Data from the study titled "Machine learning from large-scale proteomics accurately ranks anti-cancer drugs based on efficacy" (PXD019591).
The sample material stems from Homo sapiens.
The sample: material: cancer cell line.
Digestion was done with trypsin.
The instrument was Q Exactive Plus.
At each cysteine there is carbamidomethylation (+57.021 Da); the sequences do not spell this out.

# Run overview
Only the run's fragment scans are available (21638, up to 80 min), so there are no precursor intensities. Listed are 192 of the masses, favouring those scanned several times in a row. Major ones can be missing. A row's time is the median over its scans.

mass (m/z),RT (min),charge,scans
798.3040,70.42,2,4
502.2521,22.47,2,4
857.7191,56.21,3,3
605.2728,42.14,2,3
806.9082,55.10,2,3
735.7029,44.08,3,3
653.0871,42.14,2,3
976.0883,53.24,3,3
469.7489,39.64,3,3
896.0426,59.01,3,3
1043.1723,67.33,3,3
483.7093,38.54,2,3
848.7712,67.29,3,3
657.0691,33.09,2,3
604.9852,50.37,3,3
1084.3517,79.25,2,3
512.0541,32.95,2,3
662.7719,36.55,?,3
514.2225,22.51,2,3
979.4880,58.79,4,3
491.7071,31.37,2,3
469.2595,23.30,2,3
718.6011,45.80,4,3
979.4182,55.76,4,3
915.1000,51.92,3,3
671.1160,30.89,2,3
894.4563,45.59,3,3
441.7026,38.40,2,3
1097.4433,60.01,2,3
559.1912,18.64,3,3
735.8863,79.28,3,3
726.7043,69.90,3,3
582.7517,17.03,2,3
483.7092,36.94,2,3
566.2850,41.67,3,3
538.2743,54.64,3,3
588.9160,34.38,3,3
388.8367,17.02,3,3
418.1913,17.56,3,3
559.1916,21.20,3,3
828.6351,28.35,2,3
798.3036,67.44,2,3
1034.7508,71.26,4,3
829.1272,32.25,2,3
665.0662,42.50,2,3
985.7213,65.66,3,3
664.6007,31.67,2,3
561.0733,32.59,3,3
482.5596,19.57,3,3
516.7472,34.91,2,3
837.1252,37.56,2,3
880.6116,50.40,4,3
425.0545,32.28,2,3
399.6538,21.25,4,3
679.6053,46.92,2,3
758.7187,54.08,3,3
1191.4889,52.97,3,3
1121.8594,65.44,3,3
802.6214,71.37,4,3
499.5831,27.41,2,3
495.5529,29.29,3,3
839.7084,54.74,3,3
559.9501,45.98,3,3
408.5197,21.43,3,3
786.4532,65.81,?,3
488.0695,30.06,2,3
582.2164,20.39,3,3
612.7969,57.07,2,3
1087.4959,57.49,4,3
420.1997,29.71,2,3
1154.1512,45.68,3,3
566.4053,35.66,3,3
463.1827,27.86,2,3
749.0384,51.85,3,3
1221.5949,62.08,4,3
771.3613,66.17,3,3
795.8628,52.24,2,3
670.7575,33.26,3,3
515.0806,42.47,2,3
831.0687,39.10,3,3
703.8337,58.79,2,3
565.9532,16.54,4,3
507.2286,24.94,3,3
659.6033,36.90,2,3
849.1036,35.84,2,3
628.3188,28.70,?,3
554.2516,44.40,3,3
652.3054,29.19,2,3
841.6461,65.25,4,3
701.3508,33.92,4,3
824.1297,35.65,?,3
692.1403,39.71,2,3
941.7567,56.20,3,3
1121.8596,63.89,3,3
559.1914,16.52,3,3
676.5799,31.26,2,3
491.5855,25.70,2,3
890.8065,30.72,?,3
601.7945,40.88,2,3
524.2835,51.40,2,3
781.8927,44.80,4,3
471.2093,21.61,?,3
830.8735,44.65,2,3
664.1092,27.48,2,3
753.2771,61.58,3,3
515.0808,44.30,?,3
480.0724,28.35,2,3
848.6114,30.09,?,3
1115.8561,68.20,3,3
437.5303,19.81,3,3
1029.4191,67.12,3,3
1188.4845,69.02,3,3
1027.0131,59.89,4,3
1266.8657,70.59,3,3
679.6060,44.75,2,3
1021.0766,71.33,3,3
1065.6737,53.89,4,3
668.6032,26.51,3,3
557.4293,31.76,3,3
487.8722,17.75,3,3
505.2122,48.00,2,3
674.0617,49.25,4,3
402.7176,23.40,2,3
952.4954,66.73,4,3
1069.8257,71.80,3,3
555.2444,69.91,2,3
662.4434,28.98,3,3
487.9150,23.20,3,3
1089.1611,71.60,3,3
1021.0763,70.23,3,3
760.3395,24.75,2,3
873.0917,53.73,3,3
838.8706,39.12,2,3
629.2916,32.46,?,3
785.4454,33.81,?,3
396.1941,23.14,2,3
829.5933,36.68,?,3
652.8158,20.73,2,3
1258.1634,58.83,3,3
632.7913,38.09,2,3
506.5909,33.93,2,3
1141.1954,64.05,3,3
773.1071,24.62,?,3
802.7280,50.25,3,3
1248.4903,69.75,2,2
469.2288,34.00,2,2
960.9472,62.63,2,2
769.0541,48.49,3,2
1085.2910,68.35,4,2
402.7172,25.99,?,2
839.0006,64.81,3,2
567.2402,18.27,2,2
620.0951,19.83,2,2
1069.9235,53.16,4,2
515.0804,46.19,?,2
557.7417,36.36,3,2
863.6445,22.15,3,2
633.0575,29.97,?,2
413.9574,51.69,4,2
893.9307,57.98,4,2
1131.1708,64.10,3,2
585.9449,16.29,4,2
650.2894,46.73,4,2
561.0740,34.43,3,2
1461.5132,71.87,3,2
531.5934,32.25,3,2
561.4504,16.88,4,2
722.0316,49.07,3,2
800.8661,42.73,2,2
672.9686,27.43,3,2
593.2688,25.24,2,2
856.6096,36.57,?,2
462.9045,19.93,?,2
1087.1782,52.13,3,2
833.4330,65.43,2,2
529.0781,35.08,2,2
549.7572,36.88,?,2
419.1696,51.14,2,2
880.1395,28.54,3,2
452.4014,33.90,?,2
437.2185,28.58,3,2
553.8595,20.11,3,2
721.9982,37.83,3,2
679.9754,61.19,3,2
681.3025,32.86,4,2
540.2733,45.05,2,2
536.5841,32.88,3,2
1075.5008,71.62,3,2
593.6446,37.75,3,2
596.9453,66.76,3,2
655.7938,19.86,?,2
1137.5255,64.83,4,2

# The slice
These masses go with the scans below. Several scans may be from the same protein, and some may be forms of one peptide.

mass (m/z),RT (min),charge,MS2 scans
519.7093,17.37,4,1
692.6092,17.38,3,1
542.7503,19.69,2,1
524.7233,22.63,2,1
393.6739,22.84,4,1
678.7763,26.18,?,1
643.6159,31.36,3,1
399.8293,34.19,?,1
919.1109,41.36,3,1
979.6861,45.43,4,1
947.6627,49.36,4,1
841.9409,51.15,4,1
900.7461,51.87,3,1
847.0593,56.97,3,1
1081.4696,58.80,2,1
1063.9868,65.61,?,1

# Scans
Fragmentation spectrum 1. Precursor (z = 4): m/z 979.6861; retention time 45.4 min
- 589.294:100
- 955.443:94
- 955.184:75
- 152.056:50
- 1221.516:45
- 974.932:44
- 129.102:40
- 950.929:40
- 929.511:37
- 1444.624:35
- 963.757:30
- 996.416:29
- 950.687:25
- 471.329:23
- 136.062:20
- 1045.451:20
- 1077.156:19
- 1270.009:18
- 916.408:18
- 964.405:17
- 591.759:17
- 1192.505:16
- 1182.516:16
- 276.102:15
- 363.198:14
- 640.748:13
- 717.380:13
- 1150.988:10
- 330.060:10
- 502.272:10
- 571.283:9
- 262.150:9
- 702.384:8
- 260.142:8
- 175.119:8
Leading candidate: KMELSLNIPVNHGPQEESCGSSQLHENSGS(ph)PETSR
Chance of being right: 80%
Other possibilities: KMELSLNIPVNHGPQEESCGSSQLHENS(ph)GSPETSR, probability 10%
The peaks do not settle the modification site.
From: Receptor-interacting serine/threonine-protein kinase 2 (RIPK2, O43353)
Interpreted peaks for the leading candidate: 175.119 is y(1)+ +R, 262.150 is y(2)+ +S, 363.198 is y(3)+ +T, 640.748 is y(11)++, 996.416 is y(27)+++, 260.142 is b(2)+ +KM, 502.272 is b(4)+ +EL, 702.384 is b(6)+ +SL, 929.511 is b(8)+ +NI, 717.380 is b(13)++, 916.408 is y(9)-H3PO4+, 1045.451 is y(10)-H3PO4+, 1182.516 is y(11)-H3PO4+, 591.759 is y(11)-H3PO4++, 1221.516 is y(23)-H3PO4++, 955.184 is parent-H3PO4++++, 955.443 is parent-H3PO4++++ iso1

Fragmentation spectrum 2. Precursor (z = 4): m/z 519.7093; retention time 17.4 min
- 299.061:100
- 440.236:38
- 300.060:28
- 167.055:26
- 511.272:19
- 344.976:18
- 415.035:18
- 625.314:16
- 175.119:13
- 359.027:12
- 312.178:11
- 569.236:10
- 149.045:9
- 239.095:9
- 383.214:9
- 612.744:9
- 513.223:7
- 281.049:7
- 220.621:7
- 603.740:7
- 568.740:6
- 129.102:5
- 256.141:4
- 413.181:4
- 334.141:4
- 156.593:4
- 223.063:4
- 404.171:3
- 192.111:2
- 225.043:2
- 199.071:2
Leading candidate: GNKHDDGTQS(ph)DSENAGAHR
Chance of being right: 55%
Other possibilities: GNKHDDGTQSDS(ph)ENAGAHR, probability 25%; GNKHDDGT(ph)QSDSENAGAHR, probability 20%
The peaks do not settle the modification site.
From: Centrosomal protein of 170 kDa (CEP170, Q5SW79)
Interpreted peaks for the leading candidate: 175.119 is y(1)+ +R, 312.178 is y(2)+ +H, 156.593 is y(2)++, 383.214 is y(3)+ +A, 192.111 is y(3)++, 440.236 is y(4)+ +G, 220.621 is y(4)++, 511.272 is y(5)+ +A, 256.141 is y(5)++, 625.314 is y(6)+ +N, 334.141 is b(6)++, 413.181 is b(8)++ +GT, 513.223 is y(10)-H3PO4++, 404.171 is b(8)-H2O++, 569.236 is b(11)-H3PO4++, 612.744 is b(12)-H3PO4++

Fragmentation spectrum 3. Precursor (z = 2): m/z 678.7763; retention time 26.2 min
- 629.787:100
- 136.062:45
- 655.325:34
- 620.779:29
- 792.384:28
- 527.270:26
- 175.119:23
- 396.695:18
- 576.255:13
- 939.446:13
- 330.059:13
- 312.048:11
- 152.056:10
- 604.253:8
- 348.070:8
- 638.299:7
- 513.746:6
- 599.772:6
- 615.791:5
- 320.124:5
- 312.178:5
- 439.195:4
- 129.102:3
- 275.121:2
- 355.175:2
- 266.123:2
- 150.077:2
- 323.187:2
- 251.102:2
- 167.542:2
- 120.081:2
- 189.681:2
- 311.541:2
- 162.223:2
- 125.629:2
Leading candidate: S(ph)YSFHQSQHR
Chance of being right: 75%
Other possibilities: SYS(ph)FHQSQHR, probability 20%
The peaks do not settle the modification site.
From: Periphilin-1 (PPHLN1, Q8NEY8)
Interpreted peaks for the leading candidate: 175.119 is y(1)+ +R, 312.178 is y(2)+ +H, 527.270 is y(4)+ +SQ, 655.325 is y(5)+ +Q, 792.384 is y(6)+ +H, 396.695 is y(6)++, 939.446 is y(7)+ +F, 513.746 is y(8)++ +S, 638.299 is y(5)-NH3+, 320.124 is b(3)-H3PO4+, 604.253 is b(5)-H3PO4+, 629.787 is parent-H3PO4++, 251.102 is internal YS, 266.123 is internal HQ, 120.081 is imm(F)

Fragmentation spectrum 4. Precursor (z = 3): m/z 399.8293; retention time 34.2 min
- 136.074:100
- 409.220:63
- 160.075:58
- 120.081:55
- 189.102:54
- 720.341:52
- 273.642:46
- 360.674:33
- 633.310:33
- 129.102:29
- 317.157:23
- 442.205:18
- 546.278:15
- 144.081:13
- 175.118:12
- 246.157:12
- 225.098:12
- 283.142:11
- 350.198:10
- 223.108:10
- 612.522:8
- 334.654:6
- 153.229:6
Leading candidate: S(ph)FYSSHYAR
Chance of being right: 98%
Other possibilities: none in contention
From: Periphilin-1 (PPHLN1, Q8NEY8)
Interpreted peaks: 175.118 is y(1)+ +R, 246.157 is y(2)+ +A, 409.220 is y(3)+ +Y, 546.278 is y(4)+ +H, 273.642 is y(4)++, 633.310 is y(5)+ +S, 317.157 is y(5)++, 720.341 is y(6)+ +S, 360.674 is y(6)++, 442.205 is y(7)++ +Y, 225.098 is internal SH, 120.081 is imm(F), 136.074 is imm(Y)

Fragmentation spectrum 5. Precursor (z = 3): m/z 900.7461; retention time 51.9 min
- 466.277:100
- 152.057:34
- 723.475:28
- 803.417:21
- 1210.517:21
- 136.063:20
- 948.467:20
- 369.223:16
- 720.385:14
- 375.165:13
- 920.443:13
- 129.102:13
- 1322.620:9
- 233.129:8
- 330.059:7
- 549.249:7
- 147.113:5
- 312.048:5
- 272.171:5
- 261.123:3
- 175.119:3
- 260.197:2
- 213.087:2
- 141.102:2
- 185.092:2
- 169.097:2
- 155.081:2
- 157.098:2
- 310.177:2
Leading candidate: VKEEGYELPYNPATDDY(ph)AVPPPR
Chance of being right: 75%
Other possibilities: VKEEGYELPYNPAT(ph)DDYAVPPPR, probability 15%
The peaks do not settle the modification site.
From: Docking protein 1 (DOK1, Q99704)
Interpreted peaks for the leading candidate: 175.119 is y(1)+ +R, 272.171 is y(2)+ +P, 369.223 is y(3)+ +P, 466.277 is y(4)+ +P, 1210.517 is y(10)+, 948.467 is b(8)+, 1322.620 is b(11)+ +PYN, 141.102 is internal PA-CO, 169.097 is internal PA, 233.129 is internal PY-CO, 261.123 is internal PY, 375.165 is internal PYN

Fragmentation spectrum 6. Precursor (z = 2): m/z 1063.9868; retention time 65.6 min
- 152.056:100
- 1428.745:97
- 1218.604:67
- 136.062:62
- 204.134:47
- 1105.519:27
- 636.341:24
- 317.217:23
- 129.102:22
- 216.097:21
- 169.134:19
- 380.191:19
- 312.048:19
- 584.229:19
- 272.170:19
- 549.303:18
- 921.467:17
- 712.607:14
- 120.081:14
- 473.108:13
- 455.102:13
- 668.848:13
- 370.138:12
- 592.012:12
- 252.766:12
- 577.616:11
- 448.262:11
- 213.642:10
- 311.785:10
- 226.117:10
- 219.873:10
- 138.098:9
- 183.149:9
Leading candidate: VGDSQNPLLS(ph)DGDLSTMIGK
Chance of being right: 90%
Other possibilities: none in contention
From: Transcription initiation factor IIB (GTF2B, Q00403)
Interpreted peaks: 204.134 is y(2)+ +GK, 317.217 is y(3)+ +I, 448.262 is y(4)+ +M, 549.303 is y(5)+ +T, 636.341 is y(6)+ +S, 921.467 is y(9)+ +GDL, 1105.519 is y(11)-H3PO4+, 1218.604 is y(12)-H3PO4+, 1428.745 is y(14)-H3PO4+, 584.229 is b(6)-NH3+, 129.102 is a(2)+, 216.097 is internal SQ

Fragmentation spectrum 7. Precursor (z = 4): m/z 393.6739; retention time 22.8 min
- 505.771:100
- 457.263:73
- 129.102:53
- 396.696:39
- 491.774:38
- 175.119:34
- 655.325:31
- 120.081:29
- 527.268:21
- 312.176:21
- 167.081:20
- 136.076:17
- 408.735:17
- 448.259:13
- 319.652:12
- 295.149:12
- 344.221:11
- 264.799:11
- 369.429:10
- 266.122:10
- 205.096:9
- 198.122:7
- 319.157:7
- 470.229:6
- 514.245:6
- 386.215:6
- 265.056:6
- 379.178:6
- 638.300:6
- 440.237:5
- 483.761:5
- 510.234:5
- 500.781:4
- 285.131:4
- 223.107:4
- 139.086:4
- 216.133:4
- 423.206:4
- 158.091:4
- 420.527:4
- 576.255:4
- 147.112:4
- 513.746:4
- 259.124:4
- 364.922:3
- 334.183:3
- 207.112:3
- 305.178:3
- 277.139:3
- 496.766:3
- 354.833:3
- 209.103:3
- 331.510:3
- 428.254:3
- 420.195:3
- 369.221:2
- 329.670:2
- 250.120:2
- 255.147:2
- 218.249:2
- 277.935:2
Leading candidate: SKS(ph)YSFHQSQHR
Chance of being right: 40%
Other possibilities: SKSY(ph)SFHQSQHR, probability 40%; S(ph)KSYSFHQSQHR, probability 20%
The peaks do not settle the modification site.
From: Periphilin-1 (PPHLN1, Q8NEY8)
Interpreted peaks for the leading candidate: 175.119 is y(1)+ +R, 312.176 is y(2)+ +H, 440.237 is y(3)+ +Q, 527.268 is y(4)+ +S, 655.325 is y(5)+ +Q, 396.696 is y(6)++ +H, 264.799 is y(6)+++, 470.229 is y(7)++ +F, 513.746 is y(8)++ +S, 216.133 is b(2)+ +SK, 158.091 is y(1)-NH3+, 295.149 is y(2)-NH3+, 423.206 is y(3)-NH3+, 638.300 is y(5)-NH3+, 319.652 is y(5)-NH3++, 198.122 is b(2)-H2O+, 120.081 is imm(F), 136.076 is imm(Y)

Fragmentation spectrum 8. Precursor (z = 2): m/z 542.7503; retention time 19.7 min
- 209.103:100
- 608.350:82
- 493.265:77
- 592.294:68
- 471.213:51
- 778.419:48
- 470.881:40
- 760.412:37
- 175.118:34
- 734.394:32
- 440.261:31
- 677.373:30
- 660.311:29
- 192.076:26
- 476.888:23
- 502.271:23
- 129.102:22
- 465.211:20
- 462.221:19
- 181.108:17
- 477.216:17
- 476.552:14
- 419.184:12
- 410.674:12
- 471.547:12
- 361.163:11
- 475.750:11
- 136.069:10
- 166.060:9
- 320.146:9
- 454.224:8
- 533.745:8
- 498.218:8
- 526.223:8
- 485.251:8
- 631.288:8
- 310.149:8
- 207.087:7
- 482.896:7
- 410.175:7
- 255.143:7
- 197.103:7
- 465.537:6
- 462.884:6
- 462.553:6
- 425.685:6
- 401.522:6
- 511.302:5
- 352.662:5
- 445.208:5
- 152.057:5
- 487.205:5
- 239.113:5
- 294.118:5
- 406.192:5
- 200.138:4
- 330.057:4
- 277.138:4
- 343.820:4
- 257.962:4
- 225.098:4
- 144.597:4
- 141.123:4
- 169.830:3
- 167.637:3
Leading candidate: AHTS(ph)PAPAPR
Chance of being right: 99%
Other possibilities: none in contention
From: Arf-GAP with Rho-GAP domain, ANK repeat and PH domain-containing protein 1 (ARAP1, Q96P48)
Interpreted peaks: 175.118 is y(1)+ +R, 440.261 is y(4)+ +PAP, 511.302 is y(5)+ +A, 608.350 is y(6)+ +P, 209.103 is b(2)+ +AH, 310.149 is b(3)+ +T, 255.143 is y(2)-NH3+, 677.373 is y(7)-H3PO4+, 778.419 is y(8)-H3PO4+, 181.108 is a(2)+, 533.745 is parent-H2O++

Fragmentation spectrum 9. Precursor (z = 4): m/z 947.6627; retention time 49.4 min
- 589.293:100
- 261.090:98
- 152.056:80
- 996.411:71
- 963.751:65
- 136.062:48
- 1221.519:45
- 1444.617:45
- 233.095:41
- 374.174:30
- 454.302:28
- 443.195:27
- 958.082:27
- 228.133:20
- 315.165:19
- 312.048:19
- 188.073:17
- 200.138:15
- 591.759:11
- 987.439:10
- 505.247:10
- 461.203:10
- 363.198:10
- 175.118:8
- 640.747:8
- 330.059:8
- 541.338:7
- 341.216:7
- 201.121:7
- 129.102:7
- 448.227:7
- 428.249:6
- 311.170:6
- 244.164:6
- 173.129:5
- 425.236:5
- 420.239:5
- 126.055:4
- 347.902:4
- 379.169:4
Leading candidate: MELSLNIPVNHGPQEESCGSSQLHENSGS(ph)PETSR
Chance of being right: 70%
Other possibilities: MELSLNIPVNHGPQEESCGSSQLHENS(ph)GSPETSR, probability 20%
The peaks do not settle the modification site.
From: Receptor-interacting serine/threonine-protein kinase 2 (RIPK2, O43353)
Interpreted peaks for the leading candidate: 175.118 is y(1)+ +R, 363.198 is y(3)+ +TS, 589.293 is y(5)+ +PE, 640.747 is y(11)++, 996.411 is y(27)+++, 261.090 is b(2)+ +ME, 374.174 is b(3)+ +L, 461.203 is b(4)+ +S, 591.759 is y(11)-H3PO4++, 1221.519 is y(23)-H3PO4++, 443.195 is b(4)-H2O+, 233.095 is a(2)+, 173.129 is internal LS-CO, 200.138 is internal LN-CO, 201.121 is internal LS, 228.133 is internal LN, 311.170 is internal PVN, 315.165 is internal SLN, 341.216 is internal LNI, 428.249 is internal LSLN, 448.227 is internal PVNH

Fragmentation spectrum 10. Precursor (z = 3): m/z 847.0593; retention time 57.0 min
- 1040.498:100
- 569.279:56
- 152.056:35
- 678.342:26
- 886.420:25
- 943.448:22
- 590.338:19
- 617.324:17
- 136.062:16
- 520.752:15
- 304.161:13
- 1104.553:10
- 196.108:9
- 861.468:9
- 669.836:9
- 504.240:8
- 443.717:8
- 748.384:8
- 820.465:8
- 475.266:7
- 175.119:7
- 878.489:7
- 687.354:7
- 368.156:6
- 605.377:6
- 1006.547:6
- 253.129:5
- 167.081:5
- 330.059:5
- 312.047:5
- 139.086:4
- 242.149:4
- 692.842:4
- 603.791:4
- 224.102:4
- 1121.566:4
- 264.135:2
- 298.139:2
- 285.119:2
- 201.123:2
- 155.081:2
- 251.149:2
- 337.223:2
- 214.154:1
Leading candidate: QLLHLCLQDGGS(ph)PPGPGDLAEER
Chance of being right: 99%
Other possibilities: none in contention
From: Signal-induced proliferation-associated protein 1 (SIPA1, Q96FS4)
Interpreted peaks: 175.119 is y(1)+ +R, 304.161 is y(2)+ +E, 504.240 is y(4)+ +AE, 617.324 is y(5)+ +L, 886.420 is y(8)+ +PGD, 443.717 is y(8)++, 943.448 is y(9)+ +G, 1040.498 is y(10)+ +P, 520.752 is y(10)++, 569.279 is y(11)++ +P, 242.149 is b(2)+ +QL, 605.377 is b(5)+ +LHL, 878.489 is b(7)+ +CL, 1006.547 is b(8)+ +Q, 1121.566 is b(9)+ +D, 603.791 is y(12)-H3PO4++, 337.223 is b(3)-H2O+, 475.266 is b(4)-NH3+, 748.384 is b(6)-NH3+, 861.468 is b(7)-NH3+, 1104.553 is b(9)-NH3+, 214.154 is a(2)+, 155.081 is internal PG, 251.149 is internal LH

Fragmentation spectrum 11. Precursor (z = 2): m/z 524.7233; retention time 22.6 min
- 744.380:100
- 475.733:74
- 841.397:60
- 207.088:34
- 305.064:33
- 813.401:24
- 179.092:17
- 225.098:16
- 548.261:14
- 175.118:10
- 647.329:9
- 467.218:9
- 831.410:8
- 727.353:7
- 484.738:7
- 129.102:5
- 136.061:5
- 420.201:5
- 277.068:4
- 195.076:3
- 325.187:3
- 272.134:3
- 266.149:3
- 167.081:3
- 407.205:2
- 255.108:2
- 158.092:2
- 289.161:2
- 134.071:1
Leading candidate: HS(ph)PVQMNR
Chance of being right: 99%
Other possibilities: none in contention
From: F-BAR domain only protein 2 (FCHO2, Q0JRZ9)
Interpreted peaks: 175.118 is y(1)+ +R, 289.161 is y(2)+ +N, 420.201 is y(3)+ +M, 548.261 is y(4)+ +Q, 647.329 is y(5)+ +V, 744.380 is y(6)+ +P, 305.064 is b(2)+ +HS(ph), 158.092 is y(1)-NH3+, 272.134 is y(2)-NH3+, 727.353 is y(6)-NH3+, 813.401 is y(7)-H3PO4+, 407.205 is y(7)-H3PO4++, 207.088 is b(2)-H3PO4+, 277.068 is a(2)+, 475.733 is parent-H3PO4++, 325.187 is internal PVQ

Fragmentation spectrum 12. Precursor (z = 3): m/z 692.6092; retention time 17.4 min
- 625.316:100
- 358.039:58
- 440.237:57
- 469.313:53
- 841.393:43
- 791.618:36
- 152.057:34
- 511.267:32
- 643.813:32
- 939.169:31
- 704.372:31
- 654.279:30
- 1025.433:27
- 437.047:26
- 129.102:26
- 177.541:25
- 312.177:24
Leading candidate: GNKHDDGTQS(ph)DSENAGAHR
Chance of being right: 65%
Other possibilities: GNKHDDGT(ph)QSDSENAGAHR, probability 20%; another sequence or form, probability 15%
The peaks do not settle the modification site.
From: Centrosomal protein of 170 kDa (CEP170, Q5SW79)
Interpreted peaks for the leading candidate: 312.177 is y(2)+ +HR, 440.237 is y(4)+ +GA, 511.267 is y(5)+ +A, 625.316 is y(6)+ +N, 841.393 is y(8)+ +SE, 1025.433 is y(10)-H3PO4+

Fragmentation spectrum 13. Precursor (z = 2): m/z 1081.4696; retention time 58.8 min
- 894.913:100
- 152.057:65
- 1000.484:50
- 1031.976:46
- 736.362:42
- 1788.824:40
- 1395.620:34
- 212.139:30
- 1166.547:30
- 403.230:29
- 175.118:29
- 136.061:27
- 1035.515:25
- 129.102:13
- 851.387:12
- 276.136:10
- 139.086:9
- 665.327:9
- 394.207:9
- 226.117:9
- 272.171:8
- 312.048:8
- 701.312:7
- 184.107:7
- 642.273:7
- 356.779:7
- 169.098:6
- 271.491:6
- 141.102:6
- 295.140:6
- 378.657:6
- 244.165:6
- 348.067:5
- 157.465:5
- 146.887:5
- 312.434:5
Leading candidate: M(ox)KPAGS(ph)VNDMALDAFDLDR
Chance of being right: 99%
Other possibilities: none in contention
From: Ena/VASP-like protein (EVL, Q9UI08)
Interpreted peaks: 175.118 is y(1)+ +R, 403.230 is y(3)+ +LD, 665.327 is y(5)+ +FD, 736.362 is y(6)+ +A, 851.387 is y(7)+ +D, 1035.515 is y(9)+ +AL, 1166.547 is y(10)+ +M, 1395.620 is y(12)+ +ND, 276.136 is b(2)+ +M(ox)K, 1788.824 is y(17)-H3PO4+, 894.913 is y(17)-H3PO4++, 212.139 is b(2)-CH4SO+, 141.102 is internal PA-CO, 169.098 is internal PA, 226.117 is internal PAG

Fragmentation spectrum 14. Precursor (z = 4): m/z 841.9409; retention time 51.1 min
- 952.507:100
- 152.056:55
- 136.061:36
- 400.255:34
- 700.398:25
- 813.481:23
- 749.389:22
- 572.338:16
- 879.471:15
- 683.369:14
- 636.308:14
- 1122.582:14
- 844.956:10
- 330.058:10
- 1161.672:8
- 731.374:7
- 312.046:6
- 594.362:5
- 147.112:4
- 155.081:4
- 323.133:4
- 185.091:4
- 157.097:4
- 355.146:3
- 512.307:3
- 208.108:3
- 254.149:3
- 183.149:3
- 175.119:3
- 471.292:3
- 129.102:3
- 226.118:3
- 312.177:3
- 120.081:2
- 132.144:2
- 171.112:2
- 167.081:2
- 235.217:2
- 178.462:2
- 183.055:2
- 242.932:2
Leading candidate: LGGEAAHLPHLRPLPESQPSSS(ph)PLLQTAPGVK
Chance of being right: 70%
Other possibilities: LGGEAAHLPHLRPLPESQPSS(ph)SPLLQTAPGVK, probability 10%; LGGEAAHLPHLRPLPESQPS(ph)SSPLLQTAPGVK, probability 10%
The peaks do not settle the modification site.
From: Nuclear receptor corepressor 2 (NCOR2, Q9Y618)
Interpreted peaks for the leading candidate: 147.112 is y(1)+ +K, 400.255 is y(4)+ +PGV, 471.292 is y(5)+ +A, 572.338 is y(6)+ +T, 700.398 is y(7)+ +Q, 813.481 is y(8)+ +L, 512.307 is y(10)++ +PL, 731.374 is y(14)++, 171.112 is b(2)+ +LG, 636.308 is b(7)+, 749.389 is b(8)+ +L, 844.956 is b(16)++, 952.507 is b(18)++ +SQ, 129.102 is y(1)-H2O+, 683.369 is y(7)-NH3+, 879.471 is b(17)-H2O++, 1122.582 is b(22)-H3PO4++, 155.081 is internal PG, 157.097 is internal GV, 167.081 is internal PS-H2O, 185.091 is internal PS, 226.118 is internal QP, 254.149 is internal PGV

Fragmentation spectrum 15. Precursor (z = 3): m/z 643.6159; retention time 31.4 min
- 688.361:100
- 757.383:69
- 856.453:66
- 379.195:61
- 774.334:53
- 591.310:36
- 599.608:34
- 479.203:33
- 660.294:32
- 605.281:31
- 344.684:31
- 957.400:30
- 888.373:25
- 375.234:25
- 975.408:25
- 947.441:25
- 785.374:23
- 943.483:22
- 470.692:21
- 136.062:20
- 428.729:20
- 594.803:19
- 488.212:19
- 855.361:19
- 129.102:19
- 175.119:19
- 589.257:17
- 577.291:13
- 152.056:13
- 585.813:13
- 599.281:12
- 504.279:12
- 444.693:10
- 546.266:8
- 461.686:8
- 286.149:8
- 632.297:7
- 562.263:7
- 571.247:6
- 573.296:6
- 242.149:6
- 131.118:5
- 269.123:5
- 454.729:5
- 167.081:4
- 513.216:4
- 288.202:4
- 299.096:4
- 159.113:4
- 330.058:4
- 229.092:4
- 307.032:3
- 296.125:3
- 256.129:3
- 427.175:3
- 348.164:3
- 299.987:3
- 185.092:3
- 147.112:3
Leading candidate: ERESSANNSVS(ph)PSESLR
Chance of being right: 99%
Other possibilities: none in contention
From: Transducin-like enhancer protein 3 (TLE3, Q04726)
Interpreted peaks: 175.119 is y(1)+ +R, 288.202 is y(2)+ +L, 375.234 is y(3)+ +S, 504.279 is y(4)+ +E, 591.310 is y(5)+ +S, 688.361 is y(6)+ +P, 344.684 is y(6)++, 855.361 is y(7)+ +S(ph), 286.149 is b(2)+ +ER, 589.257 is b(5)+ +ESS, 660.294 is b(6)+ +A, 774.334 is b(7)+ +N, 888.373 is b(8)+ +N, 444.693 is b(8)++, 975.408 is b(9)+ +S, 488.212 is b(9)++, 573.296 is y(5)-H2O+, 757.383 is y(7)-H3PO4+, 379.195 is y(7)-H3PO4++, 856.453 is y(8)-H3PO4+, 428.729 is y(8)-H3PO4++, 943.483 is y(9)-H3PO4+, 269.123 is b(2)-NH3+, 571.247 is b(5)-H2O+, 957.400 is b(9)-H2O+, 479.203 is b(9)-H2O++, 632.297 is a(6)+, 167.081 is internal PS-H2O, 185.092 is internal PS, 229.092 is internal NN

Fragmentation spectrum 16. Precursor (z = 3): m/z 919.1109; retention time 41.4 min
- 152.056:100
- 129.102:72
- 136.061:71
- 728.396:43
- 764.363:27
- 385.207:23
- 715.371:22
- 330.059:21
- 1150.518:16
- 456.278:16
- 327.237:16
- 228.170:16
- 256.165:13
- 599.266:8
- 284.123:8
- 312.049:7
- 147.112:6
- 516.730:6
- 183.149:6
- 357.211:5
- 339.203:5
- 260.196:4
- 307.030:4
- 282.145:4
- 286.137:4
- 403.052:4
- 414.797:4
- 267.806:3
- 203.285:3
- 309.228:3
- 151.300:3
Leading candidate: VKVEPADSVESSPPSITHS(ph)PQNELK
Chance of being right: 75%
Other possibilities: VKVEPADSVESSPPSIT(ph)HSPQNELK, probability 10%; VKVEPADSVESSPPS(ph)ITHSPQNELK, probability 5%
The peaks do not settle the modification site.
From: Zinc finger protein 800 (ZNF800, Q2TB10)
Interpreted peaks for the leading candidate: 147.112 is y(1)+ +K, 260.196 is y(2)+ +L, 728.396 is y(6)+, 516.730 is y(8)++ +HS(ph), 764.363 is y(13)++, 1150.518 is y(21)++, 228.170 is b(2)+ +VK, 327.237 is b(3)+ +V, 456.278 is b(4)+ +E, 129.102 is y(1)-H2O+, 715.371 is y(13)-H3PO4++, 309.228 is b(3)-H2O+, 282.145 is internal SPP, 284.123 is internal PAD, 339.203 is internal KVE-H2O, 357.211 is internal KVE, 599.266 is internal PADSVE

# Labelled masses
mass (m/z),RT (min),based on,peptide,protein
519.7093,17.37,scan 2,GNKHDDGTQS(ph)DSENAGAHR (site uncertain),CEP170
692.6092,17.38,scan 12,GNKHDDGTQS(ph)DSENAGAHR (site uncertain),CEP170
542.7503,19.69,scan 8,AHTS(ph)PAPAPR,ARAP1
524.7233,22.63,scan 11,HS(ph)PVQMNR,FCHO2
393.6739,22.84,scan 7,SKS(ph)YSFHQSQHR (site uncertain),PPHLN1
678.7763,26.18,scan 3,S(ph)YSFHQSQHR (site uncertain),PPHLN1
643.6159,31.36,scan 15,ERESSANNSVS(ph)PSESLR,TLE3
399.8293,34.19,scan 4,S(ph)FYSSHYAR,PPHLN1
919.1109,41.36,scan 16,VKVEPADSVESSPPSITHS(ph)PQNELK (site uncertain),ZNF800
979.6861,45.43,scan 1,KMELSLNIPVNHGPQEESCGSSQLHENSGS(ph)PETSR (site uncertain),RIPK2
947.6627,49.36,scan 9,MELSLNIPVNHGPQEESCGSSQLHENSGS(ph)PETSR (site uncertain),RIPK2
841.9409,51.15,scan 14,LGGEAAHLPHLRPLPESQPSSS(ph)PLLQTAPGVK (site uncertain),NCOR2
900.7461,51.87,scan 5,VKEEGYELPYNPATDDY(ph)AVPPPR (site uncertain),DOK1
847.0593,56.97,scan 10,QLLHLCLQDGGS(ph)PPGPGDLAEER,SIPA1
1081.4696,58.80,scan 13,M(ox)KPAGS(ph)VNDMALDAFDLDR,EVL
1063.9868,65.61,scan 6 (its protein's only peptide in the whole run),VGDSQNPLLS(ph)DGDLSTMIGK,GTF2B (rests on one peptide)

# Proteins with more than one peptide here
- Scans 1 and 9: 2 peptides of Receptor-interacting serine/threonine-protein kinase 2 (RIPK2, O43353). These scans cover residues 328-362 of its 540 residues.
- Scans 3, 4 and 7: 3 peptides of Periphilin-1 (PPHLN1, Q8NEY8). These scans cover residues 110-118 and 159-170 of its 458 residues.